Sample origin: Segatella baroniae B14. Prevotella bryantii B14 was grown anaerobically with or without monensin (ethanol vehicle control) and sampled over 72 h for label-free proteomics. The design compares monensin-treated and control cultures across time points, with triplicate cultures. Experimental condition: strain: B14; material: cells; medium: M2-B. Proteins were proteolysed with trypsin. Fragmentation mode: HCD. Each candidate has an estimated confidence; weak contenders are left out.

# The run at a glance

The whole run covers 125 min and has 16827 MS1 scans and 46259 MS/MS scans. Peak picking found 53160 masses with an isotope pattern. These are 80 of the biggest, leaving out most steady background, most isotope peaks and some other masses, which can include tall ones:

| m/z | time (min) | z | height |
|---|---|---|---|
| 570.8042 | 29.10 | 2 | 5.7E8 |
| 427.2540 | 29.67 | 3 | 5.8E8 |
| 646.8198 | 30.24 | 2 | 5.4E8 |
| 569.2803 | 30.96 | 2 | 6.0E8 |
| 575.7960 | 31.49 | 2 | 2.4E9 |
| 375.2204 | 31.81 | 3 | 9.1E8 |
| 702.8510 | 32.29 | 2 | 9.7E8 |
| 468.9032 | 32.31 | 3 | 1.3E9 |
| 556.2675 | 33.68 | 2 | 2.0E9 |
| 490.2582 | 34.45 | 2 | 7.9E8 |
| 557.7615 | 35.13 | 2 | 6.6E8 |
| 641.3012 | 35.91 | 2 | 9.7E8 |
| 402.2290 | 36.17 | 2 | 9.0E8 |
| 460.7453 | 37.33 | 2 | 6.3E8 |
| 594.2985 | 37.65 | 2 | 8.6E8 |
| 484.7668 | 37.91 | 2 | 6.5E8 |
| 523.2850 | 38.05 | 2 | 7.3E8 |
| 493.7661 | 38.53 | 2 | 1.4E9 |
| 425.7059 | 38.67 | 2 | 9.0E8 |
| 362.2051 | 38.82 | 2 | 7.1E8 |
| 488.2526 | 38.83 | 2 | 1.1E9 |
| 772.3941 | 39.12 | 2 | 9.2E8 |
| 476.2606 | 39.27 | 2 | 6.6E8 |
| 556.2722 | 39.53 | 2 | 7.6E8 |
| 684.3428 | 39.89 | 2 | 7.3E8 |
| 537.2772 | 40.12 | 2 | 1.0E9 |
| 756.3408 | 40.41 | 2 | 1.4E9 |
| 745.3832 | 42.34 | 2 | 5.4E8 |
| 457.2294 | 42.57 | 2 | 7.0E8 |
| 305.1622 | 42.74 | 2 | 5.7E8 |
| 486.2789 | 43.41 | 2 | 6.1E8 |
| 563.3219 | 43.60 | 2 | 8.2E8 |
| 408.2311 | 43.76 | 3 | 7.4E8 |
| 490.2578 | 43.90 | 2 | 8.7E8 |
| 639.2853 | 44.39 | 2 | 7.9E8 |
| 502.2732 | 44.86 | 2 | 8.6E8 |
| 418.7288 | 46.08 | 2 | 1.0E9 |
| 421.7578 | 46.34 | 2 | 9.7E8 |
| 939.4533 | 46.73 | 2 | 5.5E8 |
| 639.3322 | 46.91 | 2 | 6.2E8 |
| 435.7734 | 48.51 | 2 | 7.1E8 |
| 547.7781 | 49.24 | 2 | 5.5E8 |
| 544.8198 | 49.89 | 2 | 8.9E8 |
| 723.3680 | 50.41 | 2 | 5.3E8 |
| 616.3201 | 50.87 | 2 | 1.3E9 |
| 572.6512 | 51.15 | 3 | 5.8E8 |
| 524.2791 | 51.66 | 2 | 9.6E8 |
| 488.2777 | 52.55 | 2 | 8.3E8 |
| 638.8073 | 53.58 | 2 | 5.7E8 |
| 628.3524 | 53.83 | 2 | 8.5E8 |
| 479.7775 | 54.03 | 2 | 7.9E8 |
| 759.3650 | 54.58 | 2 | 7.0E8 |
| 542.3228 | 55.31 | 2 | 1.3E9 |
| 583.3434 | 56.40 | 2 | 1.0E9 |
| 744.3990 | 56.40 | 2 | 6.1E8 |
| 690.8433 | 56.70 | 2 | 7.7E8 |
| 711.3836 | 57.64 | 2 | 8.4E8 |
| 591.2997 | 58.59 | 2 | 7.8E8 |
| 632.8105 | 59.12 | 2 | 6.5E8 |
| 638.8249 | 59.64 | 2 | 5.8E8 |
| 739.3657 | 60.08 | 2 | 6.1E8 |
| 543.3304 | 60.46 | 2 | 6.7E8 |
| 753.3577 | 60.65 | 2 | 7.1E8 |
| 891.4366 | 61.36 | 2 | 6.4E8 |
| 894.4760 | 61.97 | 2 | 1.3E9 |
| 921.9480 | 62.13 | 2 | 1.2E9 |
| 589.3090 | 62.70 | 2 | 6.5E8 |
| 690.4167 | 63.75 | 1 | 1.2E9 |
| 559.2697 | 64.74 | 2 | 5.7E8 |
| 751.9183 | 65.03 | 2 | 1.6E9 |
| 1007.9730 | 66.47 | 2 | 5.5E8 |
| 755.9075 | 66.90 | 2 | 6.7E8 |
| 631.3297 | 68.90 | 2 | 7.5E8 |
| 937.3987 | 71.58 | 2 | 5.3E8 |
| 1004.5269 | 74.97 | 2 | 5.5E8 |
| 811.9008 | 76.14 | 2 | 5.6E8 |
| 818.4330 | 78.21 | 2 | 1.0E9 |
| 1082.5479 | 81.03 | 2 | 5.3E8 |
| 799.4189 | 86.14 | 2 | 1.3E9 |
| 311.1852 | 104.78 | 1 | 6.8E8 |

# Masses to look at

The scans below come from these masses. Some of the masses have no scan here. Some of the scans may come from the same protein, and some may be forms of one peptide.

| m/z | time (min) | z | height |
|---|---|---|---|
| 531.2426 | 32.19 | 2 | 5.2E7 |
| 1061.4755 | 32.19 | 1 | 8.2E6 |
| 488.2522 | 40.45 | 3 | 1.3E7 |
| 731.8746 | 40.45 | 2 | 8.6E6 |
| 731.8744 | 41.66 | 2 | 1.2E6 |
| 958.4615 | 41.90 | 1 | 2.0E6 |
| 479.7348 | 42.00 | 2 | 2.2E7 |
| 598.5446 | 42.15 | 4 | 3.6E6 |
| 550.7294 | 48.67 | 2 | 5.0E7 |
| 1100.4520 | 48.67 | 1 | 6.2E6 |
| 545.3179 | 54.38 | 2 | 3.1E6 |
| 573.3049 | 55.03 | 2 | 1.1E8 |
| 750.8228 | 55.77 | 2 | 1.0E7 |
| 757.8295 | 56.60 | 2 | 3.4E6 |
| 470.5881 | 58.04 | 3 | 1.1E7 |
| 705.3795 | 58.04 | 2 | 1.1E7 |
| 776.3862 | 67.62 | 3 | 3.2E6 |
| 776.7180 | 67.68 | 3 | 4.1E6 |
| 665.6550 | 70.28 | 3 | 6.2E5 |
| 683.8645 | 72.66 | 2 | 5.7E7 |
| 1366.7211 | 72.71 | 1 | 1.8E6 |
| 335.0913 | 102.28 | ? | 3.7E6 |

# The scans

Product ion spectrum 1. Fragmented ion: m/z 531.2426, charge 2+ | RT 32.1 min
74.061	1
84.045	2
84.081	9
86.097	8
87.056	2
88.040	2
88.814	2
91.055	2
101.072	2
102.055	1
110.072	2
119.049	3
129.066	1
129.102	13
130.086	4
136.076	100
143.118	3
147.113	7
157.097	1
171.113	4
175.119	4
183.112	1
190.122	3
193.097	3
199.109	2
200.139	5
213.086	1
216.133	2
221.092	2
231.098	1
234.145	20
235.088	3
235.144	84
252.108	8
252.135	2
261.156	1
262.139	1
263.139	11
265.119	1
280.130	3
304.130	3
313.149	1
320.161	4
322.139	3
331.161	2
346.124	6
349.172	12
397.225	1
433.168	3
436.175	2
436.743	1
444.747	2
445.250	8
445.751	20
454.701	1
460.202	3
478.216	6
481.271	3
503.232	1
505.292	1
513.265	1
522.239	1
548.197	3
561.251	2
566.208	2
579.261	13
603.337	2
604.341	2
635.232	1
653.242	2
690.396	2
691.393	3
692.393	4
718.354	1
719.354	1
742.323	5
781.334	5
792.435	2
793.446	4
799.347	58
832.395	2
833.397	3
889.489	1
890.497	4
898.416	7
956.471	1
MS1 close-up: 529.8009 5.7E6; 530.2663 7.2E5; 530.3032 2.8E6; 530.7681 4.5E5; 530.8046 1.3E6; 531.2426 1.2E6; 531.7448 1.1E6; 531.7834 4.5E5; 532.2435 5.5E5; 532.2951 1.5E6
Annotation: 147.113 y1, 234.145 y2, 349.172 y3, 478.216 y4, 579.261 y5, 742.323 y6, 799.347 y7, 898.416 y8, 263.139 b2, 320.161 b3, 129.102 y1-18, 130.086 y1-17, 216.133 y2-18, 331.161 y3-18, 460.202 y4-18, 231.098 y4-17^2+, 561.251 y5-18, 781.334 y7-18, 235.144 a2, 522.239 prec-18^2+, 157.097 internal VG, 193.097 internal GY-28, 221.092 internal GY, 265.119 internal YT, 304.130 internal GYT-18, 322.139 internal GYT, 346.124 internal TED, 74.061 Imm-T, 84.045 Imm-E-18, 84.081 Imm-K-17, 88.040 Imm-D, 102.055 Imm-E, 136.076 Imm-Y
Possible sequences:
1) YVGYTEDSK	99%
From: Beta-galactosidase (PBR_1723, D8DW02, Segatella baroniae)

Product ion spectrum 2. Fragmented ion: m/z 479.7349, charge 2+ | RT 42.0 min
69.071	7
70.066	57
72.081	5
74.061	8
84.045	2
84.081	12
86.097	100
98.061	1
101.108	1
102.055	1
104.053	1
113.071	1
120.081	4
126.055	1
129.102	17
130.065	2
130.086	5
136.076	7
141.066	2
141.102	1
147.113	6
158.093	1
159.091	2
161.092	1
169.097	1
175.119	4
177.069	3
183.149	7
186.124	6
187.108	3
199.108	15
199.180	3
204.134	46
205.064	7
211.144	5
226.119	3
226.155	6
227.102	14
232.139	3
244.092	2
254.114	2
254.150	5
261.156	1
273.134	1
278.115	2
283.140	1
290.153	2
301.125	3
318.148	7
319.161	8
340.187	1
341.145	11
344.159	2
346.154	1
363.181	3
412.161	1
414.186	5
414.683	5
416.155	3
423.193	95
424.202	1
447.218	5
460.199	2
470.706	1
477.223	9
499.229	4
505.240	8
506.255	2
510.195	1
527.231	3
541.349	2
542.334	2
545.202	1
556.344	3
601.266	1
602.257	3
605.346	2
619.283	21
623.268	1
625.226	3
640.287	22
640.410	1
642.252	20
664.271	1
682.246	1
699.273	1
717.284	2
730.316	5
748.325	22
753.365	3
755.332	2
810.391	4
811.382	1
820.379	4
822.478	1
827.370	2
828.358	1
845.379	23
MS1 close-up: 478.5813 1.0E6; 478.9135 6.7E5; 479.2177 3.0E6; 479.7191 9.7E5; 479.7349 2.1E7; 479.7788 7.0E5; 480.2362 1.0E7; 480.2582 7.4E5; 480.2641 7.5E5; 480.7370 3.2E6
Annotation: 147.113 y1, 204.134 y2, 319.161 y3, 505.240 y4, 619.283 y5, 748.325 y6, 845.379 y7, 423.193 y7^2+, 211.144 b2, 340.187 b3, 755.332 b6, 129.102 y1-18, 130.086 y1-17, 186.124 y2-18, 187.108 y2-17, 602.257 y5-17, 730.316 y6-18, 827.370 y7-18, 828.358 y7-17, 414.186 y7-18^2+, 414.683 y7-17^2+, 183.149 a2, 199.108 internal PE-28, 227.102 internal PE, 244.092 internal EN, 341.145 internal PEN, 416.155 internal NWD, 545.202 internal ENWD, 642.252 internal PENWD, 699.273 internal PENWDG, 70.066 Imm-P, 84.045 Imm-E-18, 84.081 Imm-K-17, 86.097 Imm-L/I, 101.108 Imm-K, 102.055 Imm-E, 159.091 Imm-W
Possible sequences:
1) IPENWDGK	99%
From: Beta-galactosidase (PBR_1723, D8DW02, Segatella baroniae)
Probable co-eluting peptide: M(ox)GIYNMGR [z=2] - 175.119 y1, 205.064 b2, 232.139 y2, 318.148 b3, 363.181 y3, 477.223 y4, 640.287 y5, 810.391 y7

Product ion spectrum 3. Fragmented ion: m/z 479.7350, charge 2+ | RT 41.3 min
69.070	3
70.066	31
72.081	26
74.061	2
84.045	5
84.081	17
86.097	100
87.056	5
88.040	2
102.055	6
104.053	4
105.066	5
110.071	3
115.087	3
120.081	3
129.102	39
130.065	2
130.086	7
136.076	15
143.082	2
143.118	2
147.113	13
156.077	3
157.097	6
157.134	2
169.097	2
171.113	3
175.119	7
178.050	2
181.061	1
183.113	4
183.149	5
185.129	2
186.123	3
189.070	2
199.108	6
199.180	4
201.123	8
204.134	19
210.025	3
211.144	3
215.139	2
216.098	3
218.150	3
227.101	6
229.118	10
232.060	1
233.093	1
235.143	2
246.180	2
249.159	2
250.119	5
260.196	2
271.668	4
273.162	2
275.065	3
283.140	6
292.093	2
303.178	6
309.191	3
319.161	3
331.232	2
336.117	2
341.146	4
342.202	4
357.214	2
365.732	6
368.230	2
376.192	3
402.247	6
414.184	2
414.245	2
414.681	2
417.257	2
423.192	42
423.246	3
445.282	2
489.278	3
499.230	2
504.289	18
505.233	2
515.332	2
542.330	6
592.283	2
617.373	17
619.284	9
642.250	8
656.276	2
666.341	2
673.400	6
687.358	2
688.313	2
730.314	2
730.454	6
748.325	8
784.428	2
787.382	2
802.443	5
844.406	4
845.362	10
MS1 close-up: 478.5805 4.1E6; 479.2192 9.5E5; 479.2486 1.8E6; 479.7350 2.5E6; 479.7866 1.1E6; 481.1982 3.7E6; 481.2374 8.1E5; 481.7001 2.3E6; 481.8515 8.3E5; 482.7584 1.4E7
The same precursor as scan 2. Recurring here: that scan's b2, y1, y2, y3, y5, y6 and y7^2+.
Annotation: 147.113 y1, 204.134 y2, 319.161 y3, 619.284 y5, 748.325 y6, 423.192 y7^2+, 211.144 b2, 129.102 y1-18, 130.086 y1-17, 186.123 y2-18, 730.314 y6-18, 414.184 y7-18^2+, 414.681 y7-17^2+, 183.149 a2, 341.146 internal PEN, 642.250 internal PENWD, 70.066 Imm-P, 84.045 Imm-E-18, 84.081 Imm-K-17, 86.097 Imm-L/I, 87.056 Imm-N, 88.040 Imm-D, 102.055 Imm-E
Possible sequences:
1) IPENWDGK	99%
From: Beta-galactosidase (PBR_1723, D8DW02, Segatella baroniae)

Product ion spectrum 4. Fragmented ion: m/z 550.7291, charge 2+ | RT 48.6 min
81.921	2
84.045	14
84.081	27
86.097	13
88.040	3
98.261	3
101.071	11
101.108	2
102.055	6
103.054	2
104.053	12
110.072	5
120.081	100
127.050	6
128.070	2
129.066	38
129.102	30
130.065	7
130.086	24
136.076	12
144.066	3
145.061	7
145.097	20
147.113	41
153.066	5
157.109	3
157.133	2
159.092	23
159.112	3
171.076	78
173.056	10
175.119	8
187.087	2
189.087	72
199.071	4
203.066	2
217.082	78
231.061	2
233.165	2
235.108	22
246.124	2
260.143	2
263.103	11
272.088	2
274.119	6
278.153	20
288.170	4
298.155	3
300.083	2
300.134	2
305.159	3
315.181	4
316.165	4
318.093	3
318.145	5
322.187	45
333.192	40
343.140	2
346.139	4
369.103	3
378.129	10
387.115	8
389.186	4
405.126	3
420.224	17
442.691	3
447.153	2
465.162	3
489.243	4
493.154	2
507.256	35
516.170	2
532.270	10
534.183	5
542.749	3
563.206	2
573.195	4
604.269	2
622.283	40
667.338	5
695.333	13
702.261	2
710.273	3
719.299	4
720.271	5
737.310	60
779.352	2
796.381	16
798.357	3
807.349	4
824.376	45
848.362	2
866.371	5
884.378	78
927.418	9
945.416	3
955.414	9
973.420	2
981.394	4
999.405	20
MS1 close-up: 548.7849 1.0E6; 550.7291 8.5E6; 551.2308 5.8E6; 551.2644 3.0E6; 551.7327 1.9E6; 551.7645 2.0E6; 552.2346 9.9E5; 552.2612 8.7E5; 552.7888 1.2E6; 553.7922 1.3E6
Annotation: 147.113 y1, 333.192 y2, 420.224 y3, 507.256 y4, 622.283 y5, 737.310 y6, 884.378 y7, 442.691 y7^2+, 999.405 y8, 217.082 b2, 129.102 y1-18, 130.086 y1-17, 315.181 y2-18, 316.165 y2-17, 489.243 y4-18, 604.269 y5-18, 719.299 y6-18, 866.371 y7-18, 981.394 y8-18, 199.071 b2-18, 346.139 b3-18, 189.087 a2, 203.066 internal DS, 231.061 internal DD, 235.108 internal DF-28, 246.124 internal SW-28, 263.103 internal DF, 274.119 internal SW, 300.083 internal DDS-18, 318.093 internal DDS, 378.129 internal DFD, 405.126 internal DDSS, 465.162 internal FDDS, 493.154 internal DFDD, 84.081 Imm-K-17, 88.040 Imm-D, 101.108 Imm-K, 120.081 Imm-F, 159.092 Imm-W
Possible sequences:
1) TDFDDSSWK	99%
From: Beta-galactosidase (PBR_1723, D8DW02, Segatella baroniae)

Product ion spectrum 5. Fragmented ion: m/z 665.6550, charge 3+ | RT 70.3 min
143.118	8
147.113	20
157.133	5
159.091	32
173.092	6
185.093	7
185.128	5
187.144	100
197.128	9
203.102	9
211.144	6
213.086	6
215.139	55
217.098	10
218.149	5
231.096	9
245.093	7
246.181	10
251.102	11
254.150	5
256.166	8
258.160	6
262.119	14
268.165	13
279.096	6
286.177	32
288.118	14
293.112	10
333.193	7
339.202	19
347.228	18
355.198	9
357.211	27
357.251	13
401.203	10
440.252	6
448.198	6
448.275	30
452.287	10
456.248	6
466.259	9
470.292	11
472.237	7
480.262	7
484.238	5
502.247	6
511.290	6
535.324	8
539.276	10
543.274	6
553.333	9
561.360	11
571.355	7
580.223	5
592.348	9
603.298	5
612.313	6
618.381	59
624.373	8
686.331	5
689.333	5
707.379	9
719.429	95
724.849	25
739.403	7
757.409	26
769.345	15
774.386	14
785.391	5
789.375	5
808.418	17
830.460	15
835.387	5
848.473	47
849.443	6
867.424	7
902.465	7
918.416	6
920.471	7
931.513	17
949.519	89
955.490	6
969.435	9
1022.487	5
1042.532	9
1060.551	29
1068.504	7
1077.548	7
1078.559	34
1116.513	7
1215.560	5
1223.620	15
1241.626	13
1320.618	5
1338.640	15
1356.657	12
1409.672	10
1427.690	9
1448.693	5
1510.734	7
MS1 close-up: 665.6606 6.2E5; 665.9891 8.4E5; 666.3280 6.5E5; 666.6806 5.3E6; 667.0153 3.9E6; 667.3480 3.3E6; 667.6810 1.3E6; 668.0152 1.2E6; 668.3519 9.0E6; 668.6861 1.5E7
Annotation: 147.113 y1, 333.193 y2, 480.262 y3, 1077.548 y8, 539.276 y8^2+, 689.333 y11^2+, 1448.693 y12, 724.849 y12^2+, 774.386 y13^2+, 867.424 y14^2+, 262.119 b2, 448.198 b3, 918.416 b8, 245.093 b2-17, 159.091 Imm-W
Possible sequences:
1) FNWVANADQRPTDFWK	90%
From: Beta-galactosidase (PBR_1723, D8DW02, Segatella baroniae)

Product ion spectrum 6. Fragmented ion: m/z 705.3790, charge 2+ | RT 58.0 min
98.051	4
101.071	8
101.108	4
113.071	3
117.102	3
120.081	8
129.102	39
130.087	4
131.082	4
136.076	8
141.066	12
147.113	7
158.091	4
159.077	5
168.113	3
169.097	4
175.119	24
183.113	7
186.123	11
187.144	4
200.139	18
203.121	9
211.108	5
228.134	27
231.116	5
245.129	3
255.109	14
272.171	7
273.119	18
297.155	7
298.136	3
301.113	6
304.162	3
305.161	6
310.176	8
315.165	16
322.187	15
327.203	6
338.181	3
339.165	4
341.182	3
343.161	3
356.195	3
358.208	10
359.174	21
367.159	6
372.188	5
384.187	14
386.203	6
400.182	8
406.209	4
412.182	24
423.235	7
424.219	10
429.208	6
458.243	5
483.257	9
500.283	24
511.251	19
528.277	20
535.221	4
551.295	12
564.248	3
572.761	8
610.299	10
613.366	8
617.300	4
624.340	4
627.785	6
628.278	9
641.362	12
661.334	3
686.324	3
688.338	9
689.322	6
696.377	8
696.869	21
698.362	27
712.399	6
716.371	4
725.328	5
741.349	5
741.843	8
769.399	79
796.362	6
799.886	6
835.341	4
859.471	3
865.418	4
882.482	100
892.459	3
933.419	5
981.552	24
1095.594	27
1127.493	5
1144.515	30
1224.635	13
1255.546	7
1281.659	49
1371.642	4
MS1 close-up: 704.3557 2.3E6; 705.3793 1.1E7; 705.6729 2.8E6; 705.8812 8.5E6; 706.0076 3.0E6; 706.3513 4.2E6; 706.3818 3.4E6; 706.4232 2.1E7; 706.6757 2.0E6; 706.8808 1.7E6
Annotation: 175.119 y1, 322.187 y2, 423.235 y3, 551.295 y4, 698.362 y5, 769.399 y6, 882.482 y7, 981.552 y8, 1095.594 y9, 1224.635 y10, 1281.659 y11, 186.123 b2, 315.165 b3, 429.208 b4, 528.277 b5, 641.362 b6, 712.399 b7, 859.471 b8, 158.091 y1-17, 305.161 y2-17, 406.209 y3-17, 168.113 b2-18, 169.097 b2-17, 297.155 b3-18, 298.136 b3-17, 412.182 b4-17, 511.251 b5-17, 624.340 b6-17, 101.108 a1, 500.283 a5, 613.366 a6, 696.377 prec-18^2+, 696.869 prec-17^2+, 301.113 internal GEN, 327.203 internal NVI, 343.161 internal ENV, 400.182 internal GENV, 101.071 Imm-Q, 120.081 Imm-F
Possible sequences:
1) KGENVIAFQTFR	99%
From: Beta-galactosidase (PBR_1723, D8DW02, Segatella baroniae)

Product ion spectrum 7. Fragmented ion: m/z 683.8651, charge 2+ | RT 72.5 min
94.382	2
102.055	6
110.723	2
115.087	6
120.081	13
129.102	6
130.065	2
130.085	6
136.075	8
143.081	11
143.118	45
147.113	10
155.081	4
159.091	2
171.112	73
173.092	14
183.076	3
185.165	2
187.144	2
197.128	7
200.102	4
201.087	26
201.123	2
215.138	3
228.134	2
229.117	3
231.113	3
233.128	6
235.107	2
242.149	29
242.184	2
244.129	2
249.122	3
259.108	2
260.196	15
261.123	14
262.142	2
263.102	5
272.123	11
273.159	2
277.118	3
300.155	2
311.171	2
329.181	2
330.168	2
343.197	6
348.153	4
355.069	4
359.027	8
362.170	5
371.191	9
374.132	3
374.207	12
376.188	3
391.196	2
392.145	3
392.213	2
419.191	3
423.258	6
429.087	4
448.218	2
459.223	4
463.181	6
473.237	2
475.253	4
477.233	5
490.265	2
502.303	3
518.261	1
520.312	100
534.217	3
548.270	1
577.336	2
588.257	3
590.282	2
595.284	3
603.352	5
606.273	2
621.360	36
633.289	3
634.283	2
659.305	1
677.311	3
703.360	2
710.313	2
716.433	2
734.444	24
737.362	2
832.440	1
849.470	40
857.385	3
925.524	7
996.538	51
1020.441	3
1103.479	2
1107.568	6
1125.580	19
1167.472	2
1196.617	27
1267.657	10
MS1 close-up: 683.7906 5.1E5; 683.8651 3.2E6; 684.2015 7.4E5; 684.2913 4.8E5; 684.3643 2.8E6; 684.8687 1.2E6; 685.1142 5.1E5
Annotation: 147.113 y1, 260.196 y2, 423.258 y3, 520.312 y4, 621.360 y5, 734.444 y6, 849.470 y7, 996.538 y8, 1125.580 y9, 1196.617 y10, 1267.657 y11, 171.112 b2, 242.149 b3, 371.191 b4, 518.261 b5, 633.289 b6, 129.102 y1-18, 130.085 y1-17, 242.184 y2-18, 502.303 y4-18, 603.352 y5-18, 716.433 y6-18, 832.440 y7-17, 1107.568 y9-18, 143.118 a2, 343.197 a4, 490.265 a5, 115.087 internal AA-28, 143.081 internal AA, 173.092 internal AE-28, 183.076 internal AE-18, 187.144 internal IT-28, 197.128 internal IT-18, 201.087 internal AE, 201.123 internal DI-28, 215.138 internal IT, 229.117 internal DI, 233.128 internal PY-28, 235.107 internal FD-28, 249.122 internal EF-28, 259.108 internal EF-18, 261.123 internal PY, 263.102 internal FD, 272.123 internal AAE, 277.118 internal EF, 348.153 internal AEF, 362.170 internal TPY, 374.132 internal EFD-18, 374.207 internal PYL, 376.188 internal FDI, 392.145 internal EFD, 419.191 internal AAEF, 463.181 internal AEFD, 475.253 internal ITPY, 477.233 internal FDIT, 102.055 Imm-E, 120.081 Imm-F, 136.075 Imm-Y
Possible sequences:
1) VAAEFDITPYLK	99%
From: Beta-galactosidase (PBR_1723, D8DW02, Segatella baroniae)

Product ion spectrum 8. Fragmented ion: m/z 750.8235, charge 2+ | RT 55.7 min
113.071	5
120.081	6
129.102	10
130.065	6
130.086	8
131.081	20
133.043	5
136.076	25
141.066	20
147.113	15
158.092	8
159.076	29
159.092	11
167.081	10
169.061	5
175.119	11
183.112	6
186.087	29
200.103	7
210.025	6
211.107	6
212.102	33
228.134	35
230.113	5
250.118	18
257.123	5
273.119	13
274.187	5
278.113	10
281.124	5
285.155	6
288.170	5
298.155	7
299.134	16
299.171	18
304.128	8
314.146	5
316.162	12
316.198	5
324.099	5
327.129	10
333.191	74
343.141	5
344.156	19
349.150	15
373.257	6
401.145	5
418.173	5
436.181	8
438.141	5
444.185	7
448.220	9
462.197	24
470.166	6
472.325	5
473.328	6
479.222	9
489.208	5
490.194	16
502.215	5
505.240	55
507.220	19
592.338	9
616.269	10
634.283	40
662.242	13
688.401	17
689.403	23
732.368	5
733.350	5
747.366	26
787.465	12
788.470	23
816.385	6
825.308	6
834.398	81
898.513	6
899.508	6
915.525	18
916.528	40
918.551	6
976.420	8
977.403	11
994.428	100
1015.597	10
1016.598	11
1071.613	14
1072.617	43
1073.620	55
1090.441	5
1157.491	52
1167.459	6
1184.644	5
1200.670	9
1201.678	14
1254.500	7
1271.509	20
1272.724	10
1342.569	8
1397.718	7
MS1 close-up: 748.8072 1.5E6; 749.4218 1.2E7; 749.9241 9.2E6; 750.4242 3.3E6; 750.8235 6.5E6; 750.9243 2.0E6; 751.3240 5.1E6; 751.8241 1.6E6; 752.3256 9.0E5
Annotation: 147.113 y1, 333.191 y2, 448.220 y3, 505.240 y4, 634.283 y5, 747.366 y6, 834.398 y7, 994.428 y8, 1157.491 y9, 1342.569 y11, 159.076 b2, 230.113 b3, 344.156 b4, 507.220 b5, 129.102 y1-18, 130.086 y1-17, 316.162 y2-17, 616.269 y5-18, 816.385 y7-18, 976.420 y8-18, 977.403 y8-17, 1254.500 y10-17, 141.066 b2-18, 212.102 b3-18, 327.129 b4-17, 489.208 b5-18, 490.194 b5-17, 131.081 a2, 479.222 a5, 158.092 internal AN-28, 186.087 internal AN, 250.118 internal NY-28, 273.119 internal SAN, 278.113 internal NY, 324.099 internal YC(cam), 349.150 internal ANY, 436.181 internal SANY, 438.141 internal NYC(cam), 133.043 Imm-C(cam), 136.076 Imm-Y, 159.092 Imm-W
Possible sequences:
1) ASANYC(cam)SLEGDWK	99%
From: Beta-galactosidase (PBR_1723, D8DW02, Segatella baroniae)
Probable co-eluting peptide: LNAQGVQVSEVVVR [z=2] - 175.119 y1, 228.134 b2, 274.187 y2, 299.171 b3, 373.257 y3, 472.325 y4, 688.401 y6, 787.465 y7, 915.525 y8, 1071.613 y10

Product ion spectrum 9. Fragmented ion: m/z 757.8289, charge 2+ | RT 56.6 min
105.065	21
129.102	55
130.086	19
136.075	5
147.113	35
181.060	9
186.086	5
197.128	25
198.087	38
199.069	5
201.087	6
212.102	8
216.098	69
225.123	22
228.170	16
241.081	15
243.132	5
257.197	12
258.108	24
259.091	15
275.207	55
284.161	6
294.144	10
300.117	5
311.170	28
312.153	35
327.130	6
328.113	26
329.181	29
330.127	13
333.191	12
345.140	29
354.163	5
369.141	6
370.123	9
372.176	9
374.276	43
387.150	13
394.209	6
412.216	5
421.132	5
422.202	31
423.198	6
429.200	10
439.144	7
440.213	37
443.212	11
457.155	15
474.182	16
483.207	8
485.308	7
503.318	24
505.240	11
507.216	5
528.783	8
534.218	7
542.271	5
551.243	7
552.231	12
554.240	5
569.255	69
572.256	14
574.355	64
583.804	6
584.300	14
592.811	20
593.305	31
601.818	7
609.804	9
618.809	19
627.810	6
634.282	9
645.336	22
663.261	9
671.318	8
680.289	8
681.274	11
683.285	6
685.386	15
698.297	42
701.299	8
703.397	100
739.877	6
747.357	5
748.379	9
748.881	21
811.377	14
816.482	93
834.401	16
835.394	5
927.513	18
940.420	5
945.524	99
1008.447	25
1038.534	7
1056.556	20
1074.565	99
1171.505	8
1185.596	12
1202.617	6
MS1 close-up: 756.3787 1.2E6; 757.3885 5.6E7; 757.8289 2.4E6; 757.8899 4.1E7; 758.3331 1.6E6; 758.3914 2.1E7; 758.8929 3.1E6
Annotation: 147.113 y1, 333.191 y2, 505.240 y4, 634.282 y5, 747.357 y6, 834.401 y7, 1008.447 y8, 1171.505 y9, 507.216 b5, 681.274 b6, 129.102 y1-18, 130.086 y1-17, 212.102 b3-18, 327.130 b4-17, 663.261 b6-18, 136.075 Imm-Y
Possible sequences:
1) ASANYC(pam)SLEGDWK	40%
From: Beta-galactosidase (PBR_1723, D8DW02, Segatella baroniae), if the peptide is right

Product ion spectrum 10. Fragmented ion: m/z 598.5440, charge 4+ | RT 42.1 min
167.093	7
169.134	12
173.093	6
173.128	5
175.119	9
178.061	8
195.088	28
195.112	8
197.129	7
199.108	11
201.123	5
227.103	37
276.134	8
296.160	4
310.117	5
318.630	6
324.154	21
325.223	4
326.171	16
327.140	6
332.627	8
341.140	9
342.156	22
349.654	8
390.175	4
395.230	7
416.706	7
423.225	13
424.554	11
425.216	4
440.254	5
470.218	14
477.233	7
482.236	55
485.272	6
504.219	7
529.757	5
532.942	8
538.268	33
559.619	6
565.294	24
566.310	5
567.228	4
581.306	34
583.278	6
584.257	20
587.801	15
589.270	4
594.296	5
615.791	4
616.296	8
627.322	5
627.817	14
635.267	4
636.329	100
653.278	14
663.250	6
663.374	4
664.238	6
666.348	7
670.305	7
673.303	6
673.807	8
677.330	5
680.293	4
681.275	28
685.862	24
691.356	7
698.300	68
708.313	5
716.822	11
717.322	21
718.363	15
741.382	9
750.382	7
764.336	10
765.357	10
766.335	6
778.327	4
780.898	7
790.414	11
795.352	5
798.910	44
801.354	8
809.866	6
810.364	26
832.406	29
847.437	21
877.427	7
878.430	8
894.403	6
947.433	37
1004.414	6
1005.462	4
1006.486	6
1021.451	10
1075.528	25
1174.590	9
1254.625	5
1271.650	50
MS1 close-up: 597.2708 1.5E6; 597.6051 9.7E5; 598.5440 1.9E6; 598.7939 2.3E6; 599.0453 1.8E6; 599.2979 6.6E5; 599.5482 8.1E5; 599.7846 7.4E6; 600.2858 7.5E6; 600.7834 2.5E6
Annotation: 175.119 y1, 425.216 y3, 482.236 y4, 581.306 y5, 718.363 y6, 832.406 y7, 416.706 y7^2+, 947.433 y8, 1075.528 y9, 538.268 y9^2+, 1174.590 y10, 587.801 y10^2+, 1271.650 y11, 636.329 y11^2+, 424.554 y11^3+, 685.862 y12^2+, 750.382 y13^2+, 798.910 y14^2+, 532.942 y14^3+, 847.437 y15^2+, 565.294 y15^3+, 195.088 b2, 342.156 b3, 470.218 b4, 584.257 b5, 698.300 b6, 349.654 b6^2+, 795.352 b7, 1021.451 b9, 529.757 y9-17^2+, 1254.625 y11-17, 627.322 y11-18^2+, 627.817 y11-17^2+, 741.382 y13-18^2+, 567.228 b5-17, 680.293 b6-18, 681.275 b6-17, 341.140 b6-17^2+, 778.327 b7-17, 1004.414 b9-17, 167.093 a2, 670.305 a6, 169.134 internal VP-28, 195.112 internal PP, 197.129 internal VP, 199.108 internal PE-28, 227.103 internal PE, 276.134 internal FQ, 324.154 internal PPE, 325.223 internal PVK, 326.171 internal PEV, 390.175 internal FQN, 423.225 internal PPEV, 440.254 internal PVKD, 504.219 internal FQNN, 691.356 internal PVKDNH
Possible sequences:
1) GHFQNNPPEVPVKDNHVGSYR	99%
From: Beta-galactosidase (PBR_1723, D8DW02, Segatella baroniae)

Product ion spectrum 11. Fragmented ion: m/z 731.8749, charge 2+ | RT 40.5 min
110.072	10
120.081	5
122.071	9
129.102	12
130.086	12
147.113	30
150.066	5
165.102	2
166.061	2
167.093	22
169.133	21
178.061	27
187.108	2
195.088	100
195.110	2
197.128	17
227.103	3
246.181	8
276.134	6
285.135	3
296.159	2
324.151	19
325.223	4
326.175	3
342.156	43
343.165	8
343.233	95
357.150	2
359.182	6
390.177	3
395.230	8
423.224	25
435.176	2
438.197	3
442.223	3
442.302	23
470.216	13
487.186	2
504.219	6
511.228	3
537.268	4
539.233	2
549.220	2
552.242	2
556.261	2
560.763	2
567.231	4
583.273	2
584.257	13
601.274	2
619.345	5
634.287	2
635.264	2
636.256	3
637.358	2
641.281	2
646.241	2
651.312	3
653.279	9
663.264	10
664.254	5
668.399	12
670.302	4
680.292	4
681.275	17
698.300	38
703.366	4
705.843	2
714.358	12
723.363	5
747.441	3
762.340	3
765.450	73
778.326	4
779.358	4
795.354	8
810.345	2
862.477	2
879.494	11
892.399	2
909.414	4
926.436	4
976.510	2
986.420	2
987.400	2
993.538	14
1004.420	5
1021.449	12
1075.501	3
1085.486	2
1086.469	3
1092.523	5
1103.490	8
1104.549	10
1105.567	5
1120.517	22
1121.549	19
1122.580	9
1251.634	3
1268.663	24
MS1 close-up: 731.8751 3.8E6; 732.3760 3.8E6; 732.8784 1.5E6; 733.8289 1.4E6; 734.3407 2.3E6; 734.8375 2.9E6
Against scan 10, this peptide measures about 928.41 Da lighter. The peaks in common include that scan's b2, b3, b4, b5, b6, b7 and b9. Moved by the same mass: scan 10's y9 to 147.113 (y1 here), y10 to 246.181 (y2 here), y11 to 343.233 (y3 here).
Annotation: 147.113 y1, 246.181 y2, 343.233 y3, 442.302 y4, 668.399 y6, 765.450 y7, 879.494 y8, 993.538 y9, 1268.663 y11, 703.366 y12^2+, 195.088 b2, 342.156 b3, 470.216 b4, 584.257 b5, 698.300 b6, 795.354 b7, 892.399 b8, 1021.449 b9, 511.228 b9^2+, 1120.517 b10, 560.763 b10^2+, 129.102 y1-18, 130.086 y1-17, 325.223 y3-18, 747.441 y7-18, 976.510 y9-17, 1251.634 y11-17, 567.231 b5-17, 680.292 b6-18, 681.275 b6-17, 778.326 b7-17, 438.197 b8-17^2+, 1004.420 b9-17, 1103.490 b10-17, 167.093 a2, 442.223 a4, 556.261 a5, 670.302 a6, 1092.523 a10, 723.363 prec-17^2+, 169.133 internal VP-28, 197.128 internal VP, 227.103 internal PE, 276.134 internal FQ, 285.135 internal HF, 357.150 internal QNN, 390.177 internal FQN, 423.224 internal PPEV, 504.219 internal FQNN, 619.345 internal PPEVPV, 110.072 Imm-H, 120.081 Imm-F
Possible sequences:
1) GHFQNNPPEVPVK	99%
From: Beta-galactosidase (PBR_1723, D8DW02, Segatella baroniae)

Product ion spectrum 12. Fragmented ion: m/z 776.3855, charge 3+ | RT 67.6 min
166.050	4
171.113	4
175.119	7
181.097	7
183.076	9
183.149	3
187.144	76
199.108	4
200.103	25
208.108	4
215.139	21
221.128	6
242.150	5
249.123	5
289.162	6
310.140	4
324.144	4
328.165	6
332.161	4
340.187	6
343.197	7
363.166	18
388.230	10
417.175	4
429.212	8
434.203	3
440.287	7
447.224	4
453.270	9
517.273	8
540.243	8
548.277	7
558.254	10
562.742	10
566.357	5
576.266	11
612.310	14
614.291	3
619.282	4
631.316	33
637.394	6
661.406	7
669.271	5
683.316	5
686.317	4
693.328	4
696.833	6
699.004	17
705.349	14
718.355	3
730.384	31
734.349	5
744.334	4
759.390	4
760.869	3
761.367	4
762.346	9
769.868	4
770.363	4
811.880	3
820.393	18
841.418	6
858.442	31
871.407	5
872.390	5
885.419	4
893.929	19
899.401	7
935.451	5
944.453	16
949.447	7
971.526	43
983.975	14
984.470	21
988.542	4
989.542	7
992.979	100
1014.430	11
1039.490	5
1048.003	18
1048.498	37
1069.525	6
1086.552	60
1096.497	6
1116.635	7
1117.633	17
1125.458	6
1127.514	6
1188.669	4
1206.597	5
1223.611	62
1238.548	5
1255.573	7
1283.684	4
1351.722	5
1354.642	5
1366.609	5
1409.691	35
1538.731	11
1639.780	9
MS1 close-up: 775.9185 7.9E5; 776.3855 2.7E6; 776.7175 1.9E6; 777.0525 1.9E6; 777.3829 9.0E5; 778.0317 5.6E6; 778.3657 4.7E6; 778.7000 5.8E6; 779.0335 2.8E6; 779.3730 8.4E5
Annotation: 175.119 y1, 289.162 y2, 388.230 y3, 517.273 y4, 631.316 y5, 730.384 y6, 858.442 y7, 971.526 y8, 1086.552 y9, 1223.611 y10, 612.310 y10^2+, 1409.691 y11, 705.349 y11^2+, 1538.731 y12, 769.868 y12^2+, 1639.780 y13, 820.393 y13^2+, 893.929 y14^2+, 944.453 y15^2+, 992.979 y16^2+, 215.139 b2, 343.197 b3, 614.291 y5-17, 841.418 y7-17, 1069.525 y9-17, 696.833 y11-17^2+, 760.869 y12-18^2+, 811.880 y13-17^2+, 885.419 y14-17^2+, 935.451 y15-18^2+, 983.975 y16-18^2+, 984.470 y16-17^2+, 1048.003 y17-18^2+, 1048.498 y17-17^2+, 187.144 a2, 171.113 internal PT-28, 181.097 internal PT-18, 199.108 internal PT, 221.128 internal TF-28, 242.150 internal LQ, 249.123 internal TF, 324.144 internal WH, 417.175 internal TEW, 447.224 internal PTFT, 576.266 internal PTFTE, 762.346 internal PTFTEW, 761.367 y12-18^2+ isotope, 770.363 y12^2+ isotope
Possible sequences:
1) TLQPTFTEWHDLQVNEVNR	99%
From: Beta-galactosidase (PBR_1723, D8DW02, Segatella baroniae)

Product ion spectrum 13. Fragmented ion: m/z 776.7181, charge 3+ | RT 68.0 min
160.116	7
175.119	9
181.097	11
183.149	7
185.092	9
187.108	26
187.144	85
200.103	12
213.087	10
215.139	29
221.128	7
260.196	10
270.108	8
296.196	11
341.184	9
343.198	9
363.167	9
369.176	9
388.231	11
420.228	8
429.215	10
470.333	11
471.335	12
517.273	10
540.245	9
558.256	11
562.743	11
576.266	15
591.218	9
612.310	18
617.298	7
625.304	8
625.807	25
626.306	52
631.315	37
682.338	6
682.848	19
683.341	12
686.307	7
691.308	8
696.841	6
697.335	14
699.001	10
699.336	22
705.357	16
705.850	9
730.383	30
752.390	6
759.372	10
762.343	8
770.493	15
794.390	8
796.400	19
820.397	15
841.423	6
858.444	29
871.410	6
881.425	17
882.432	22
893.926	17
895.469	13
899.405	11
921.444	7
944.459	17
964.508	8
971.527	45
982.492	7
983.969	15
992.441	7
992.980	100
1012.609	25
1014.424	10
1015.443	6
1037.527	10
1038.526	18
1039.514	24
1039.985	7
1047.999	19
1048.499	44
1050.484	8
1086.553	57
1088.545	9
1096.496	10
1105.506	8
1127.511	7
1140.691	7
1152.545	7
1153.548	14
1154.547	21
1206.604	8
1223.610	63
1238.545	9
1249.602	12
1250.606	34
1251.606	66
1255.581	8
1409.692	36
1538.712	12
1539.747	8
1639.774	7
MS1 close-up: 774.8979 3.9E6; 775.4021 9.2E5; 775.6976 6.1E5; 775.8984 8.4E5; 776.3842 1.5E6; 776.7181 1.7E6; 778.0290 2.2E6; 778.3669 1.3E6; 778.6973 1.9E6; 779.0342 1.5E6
Annotation: 175.119 y1, 388.231 y3, 517.273 y4, 631.315 y5, 730.383 y6, 858.444 y7, 971.527 y8, 1086.553 y9, 1223.610 y10, 612.310 y10^2+, 1409.692 y11, 1639.774 y13, 820.397 y13^2+, 893.926 y14^2+, 944.459 y15^2+, 992.980 y16^2+, 215.139 b2, 343.198 b3, 841.423 y7-17, 696.841 y11-17^2+, 983.969 y16-18^2+, 1047.999 y17-18^2+, 1048.499 y17-17^2+, 187.144 a2, 576.266 internal PTFTE, 762.343 internal PTFTEW
Possible sequences:
1) TLQPTFTEWHDLQVNEVNR isolated at M+1	99%
From: Beta-galactosidase (PBR_1723, D8DW02, Segatella baroniae)

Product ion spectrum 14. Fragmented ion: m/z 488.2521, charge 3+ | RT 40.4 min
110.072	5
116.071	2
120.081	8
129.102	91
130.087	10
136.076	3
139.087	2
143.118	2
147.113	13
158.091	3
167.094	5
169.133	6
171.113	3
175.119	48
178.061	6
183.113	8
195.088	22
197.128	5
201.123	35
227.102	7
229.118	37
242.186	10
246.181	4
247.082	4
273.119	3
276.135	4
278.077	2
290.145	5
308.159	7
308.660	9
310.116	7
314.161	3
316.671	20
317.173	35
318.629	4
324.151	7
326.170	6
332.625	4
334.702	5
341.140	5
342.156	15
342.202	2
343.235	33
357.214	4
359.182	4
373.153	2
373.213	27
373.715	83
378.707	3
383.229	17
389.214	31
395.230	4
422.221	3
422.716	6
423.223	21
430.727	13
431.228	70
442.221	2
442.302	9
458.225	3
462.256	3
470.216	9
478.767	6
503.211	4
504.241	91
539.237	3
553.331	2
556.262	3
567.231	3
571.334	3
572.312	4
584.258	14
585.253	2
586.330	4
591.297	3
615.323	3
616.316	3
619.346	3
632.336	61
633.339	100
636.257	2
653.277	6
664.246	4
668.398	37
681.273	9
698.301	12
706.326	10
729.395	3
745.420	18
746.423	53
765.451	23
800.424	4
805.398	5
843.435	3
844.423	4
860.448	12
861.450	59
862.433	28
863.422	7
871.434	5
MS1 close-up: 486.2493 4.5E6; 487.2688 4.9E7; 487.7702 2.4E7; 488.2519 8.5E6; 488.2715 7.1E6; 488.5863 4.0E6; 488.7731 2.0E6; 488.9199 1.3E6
Same neutral mass as scan 11, at another charge and at about the same time. Recurring here: that scan's b5, b6, y1, y2, y3, y4, y6 and y7.
Annotation: 147.113 y1, 246.181 y2, 343.235 y3, 442.302 y4, 668.398 y6, 334.702 y6^2+, 765.451 y7, 383.229 y7^2+, 195.088 b2, 342.156 b3, 470.216 b4, 584.258 b5, 698.301 b6, 129.102 y1-18, 130.087 y1-17, 553.331 y5-18, 567.231 b5-17, 681.273 b6-17, 341.140 b6-17^2+, 167.094 a2, 314.161 a3, 442.221 a4, 556.262 a5, 110.072 Imm-H, 120.081 Imm-F
Possible sequences:
1) GHFQNNPPEVPVK	99%
From: Beta-galactosidase (PBR_1723, D8DW02, Segatella baroniae)
Probable co-eluting peptide: IDIKDVDR [z=2] - 175.119 y1, 229.118 b2, 290.145 y2, 342.202 b3, 389.214 y3, 504.241 y4, 632.336 y5, 745.420 y6, 860.448 y7

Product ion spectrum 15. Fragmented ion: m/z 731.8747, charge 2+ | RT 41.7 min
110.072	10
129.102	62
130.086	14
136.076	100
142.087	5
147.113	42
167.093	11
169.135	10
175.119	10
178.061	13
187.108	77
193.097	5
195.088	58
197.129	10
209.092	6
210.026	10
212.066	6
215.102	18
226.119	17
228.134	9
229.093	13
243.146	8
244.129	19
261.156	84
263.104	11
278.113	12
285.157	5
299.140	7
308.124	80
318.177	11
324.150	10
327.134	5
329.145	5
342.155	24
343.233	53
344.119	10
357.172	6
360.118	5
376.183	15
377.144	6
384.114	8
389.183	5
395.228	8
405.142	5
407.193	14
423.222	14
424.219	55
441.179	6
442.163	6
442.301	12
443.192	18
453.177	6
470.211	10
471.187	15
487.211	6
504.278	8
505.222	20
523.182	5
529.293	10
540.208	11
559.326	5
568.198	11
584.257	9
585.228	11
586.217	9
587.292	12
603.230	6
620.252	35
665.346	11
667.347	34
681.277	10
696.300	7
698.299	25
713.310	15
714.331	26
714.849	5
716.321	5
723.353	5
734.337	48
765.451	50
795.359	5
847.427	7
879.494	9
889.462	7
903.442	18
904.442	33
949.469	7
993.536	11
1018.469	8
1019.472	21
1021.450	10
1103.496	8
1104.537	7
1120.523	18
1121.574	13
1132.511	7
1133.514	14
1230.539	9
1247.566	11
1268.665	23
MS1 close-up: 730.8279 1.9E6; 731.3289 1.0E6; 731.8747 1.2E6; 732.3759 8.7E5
The same neutral mass as scan 14, in a different charge state. Shared peaks include scan 14's b3, b4, b5, b6, y1, y3, y4 and y7.
Annotation: 147.113 y1, 343.233 y3, 442.301 y4, 765.451 y7, 879.494 y8, 993.536 y9, 1268.665 y11, 195.088 b2, 342.155 b3, 470.211 b4, 584.257 b5, 698.299 b6, 795.359 b7, 1021.450 b9, 1120.523 b10, 129.102 y1-18, 130.086 y1-17, 681.277 b6-17, 1103.496 b10-17, 167.093 a2, 423.222 internal PPEV, 110.072 Imm-H
Possible sequences:
1) GHFQNNPPEVPVK	99%
From: Beta-galactosidase (PBR_1723, D8DW02, Segatella baroniae)
Probable co-eluting peptide: DVNNDGIIDENDK [z=2] - 215.102 b2, 329.145 b3, 376.183 y3, 443.192 b4, 505.222 y4, 620.252 y5, 903.442 y8, 1018.469 y9, 1132.511 y10

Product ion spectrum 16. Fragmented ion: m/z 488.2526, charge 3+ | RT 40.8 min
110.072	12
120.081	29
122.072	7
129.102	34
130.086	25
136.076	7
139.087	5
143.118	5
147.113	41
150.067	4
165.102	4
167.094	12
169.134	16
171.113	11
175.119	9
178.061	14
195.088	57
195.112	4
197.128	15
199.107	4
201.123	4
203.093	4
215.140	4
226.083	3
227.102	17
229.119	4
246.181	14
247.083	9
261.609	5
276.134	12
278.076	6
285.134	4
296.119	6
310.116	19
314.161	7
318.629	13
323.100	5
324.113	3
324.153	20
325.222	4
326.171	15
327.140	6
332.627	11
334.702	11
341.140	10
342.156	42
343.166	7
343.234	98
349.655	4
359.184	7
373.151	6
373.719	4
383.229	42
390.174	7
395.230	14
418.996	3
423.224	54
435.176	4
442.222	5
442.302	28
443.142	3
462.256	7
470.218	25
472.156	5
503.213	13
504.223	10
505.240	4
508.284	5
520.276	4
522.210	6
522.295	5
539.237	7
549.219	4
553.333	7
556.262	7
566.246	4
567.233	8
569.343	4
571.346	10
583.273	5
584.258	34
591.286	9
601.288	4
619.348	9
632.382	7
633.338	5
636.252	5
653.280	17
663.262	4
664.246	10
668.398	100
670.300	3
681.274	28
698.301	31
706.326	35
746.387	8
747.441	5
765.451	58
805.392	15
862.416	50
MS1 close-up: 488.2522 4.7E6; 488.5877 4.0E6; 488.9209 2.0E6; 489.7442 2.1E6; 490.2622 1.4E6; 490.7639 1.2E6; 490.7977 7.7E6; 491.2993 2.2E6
Same neutral mass as scan 11, at another charge and at about the same time. Shared peaks include that scan's b5, b6, y1, y2, y3, y4, y6 and y7.
Annotation: 147.113 y1, 246.181 y2, 343.234 y3, 442.302 y4, 571.346 y5, 668.398 y6, 334.702 y6^2+, 765.451 y7, 383.229 y7^2+, 195.088 b2, 342.156 b3, 470.218 b4, 584.258 b5, 698.301 b6, 349.655 b6^2+, 129.102 y1-18, 130.086 y1-17, 325.222 y3-18, 553.333 y5-18, 747.441 y7-18, 566.246 b5-18, 567.233 b5-17, 681.274 b6-17, 341.140 b6-17^2+, 167.094 a2, 314.161 a3, 442.222 a4, 556.262 a5, 169.134 internal VP-28, 195.112 internal PP, 197.128 internal VP, 199.107 internal PE-28, 201.123 internal EV-28, 227.102 internal PE, 229.119 internal EV, 276.134 internal FQ, 285.134 internal HF, 324.153 internal PPE, 326.171 internal PEV, 390.174 internal FQN, 423.224 internal PPEV, 504.223 internal FQNN, 520.276 internal PPEVP, 522.295 internal PEVPV, 619.348 internal PPEVPV, 110.072 Imm-H, 120.081 Imm-F
Possible sequences:
1) GHFQNNPPEVPVK	99%
From: Beta-galactosidase (PBR_1723, D8DW02, Segatella baroniae)
Probable co-eluting peptide: LGVDESEVK [z=2] - 171.113 b2, 462.256 y4, 706.326 y6, 805.392 y7, 862.416 y8

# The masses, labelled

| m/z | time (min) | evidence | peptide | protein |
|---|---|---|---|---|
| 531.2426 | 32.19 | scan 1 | YVGYTEDSK | Beta-galactosidase (D8DW02) |
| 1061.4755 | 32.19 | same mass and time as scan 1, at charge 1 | YVGYTEDSK | Beta-galactosidase (D8DW02) |
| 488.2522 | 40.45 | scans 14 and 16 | GHFQNNPPEVPVK | Beta-galactosidase (D8DW02) |
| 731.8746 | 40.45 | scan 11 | GHFQNNPPEVPVK | Beta-galactosidase (D8DW02) |
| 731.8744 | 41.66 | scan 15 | GHFQNNPPEVPVK | Beta-galactosidase (D8DW02) |
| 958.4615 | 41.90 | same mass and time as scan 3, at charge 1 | IPENWDGK | Beta-galactosidase (D8DW02) |
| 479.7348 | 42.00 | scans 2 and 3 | IPENWDGK | Beta-galactosidase (D8DW02) |
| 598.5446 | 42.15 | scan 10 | GHFQNNPPEVPVKDNHVGSYR | Beta-galactosidase (D8DW02) |
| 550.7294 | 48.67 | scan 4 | TDFDDSSWK | Beta-galactosidase (D8DW02) |
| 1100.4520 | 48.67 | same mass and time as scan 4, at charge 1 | TDFDDSSWK | Beta-galactosidase (D8DW02) |
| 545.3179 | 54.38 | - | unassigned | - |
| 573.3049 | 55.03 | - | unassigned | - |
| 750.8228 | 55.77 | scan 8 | ASANYC(cam)SLEGDWK | Beta-galactosidase (D8DW02) |
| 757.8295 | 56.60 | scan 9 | ASANYC(pam)SLEGDWK (only a guess) | Beta-galactosidase (D8DW02), if the peptide is right |
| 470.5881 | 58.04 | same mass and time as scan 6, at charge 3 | KGENVIAFQTFR | Beta-galactosidase (D8DW02) |
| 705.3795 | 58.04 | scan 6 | KGENVIAFQTFR | Beta-galactosidase (D8DW02) |
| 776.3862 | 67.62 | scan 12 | TLQPTFTEWHDLQVNEVNR | Beta-galactosidase (D8DW02) |
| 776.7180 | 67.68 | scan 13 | TLQPTFTEWHDLQVNEVNR isolated at M+1 | Beta-galactosidase (D8DW02) |
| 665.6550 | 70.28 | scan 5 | FNWVANADQRPTDFWK | Beta-galactosidase (D8DW02) |
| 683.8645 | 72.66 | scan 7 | VAAEFDITPYLK | Beta-galactosidase (D8DW02) |
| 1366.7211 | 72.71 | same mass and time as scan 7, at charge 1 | VAAEFDITPYLK | Beta-galactosidase (D8DW02) |
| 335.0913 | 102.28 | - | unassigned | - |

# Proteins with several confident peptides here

- Scans 1, 2, 3, 4, 5, 6, 7, 8, 10, 11, 12, 13, 14, 15 and 16: 10 peptides of Beta-galactosidase (PBR_1723, D8DW02, Segatella baroniae). These scans cover residues 29-47, 70-107, 134-154, 159-166 and 187-219 of its 1064 residues. Scan 9 may belong here too.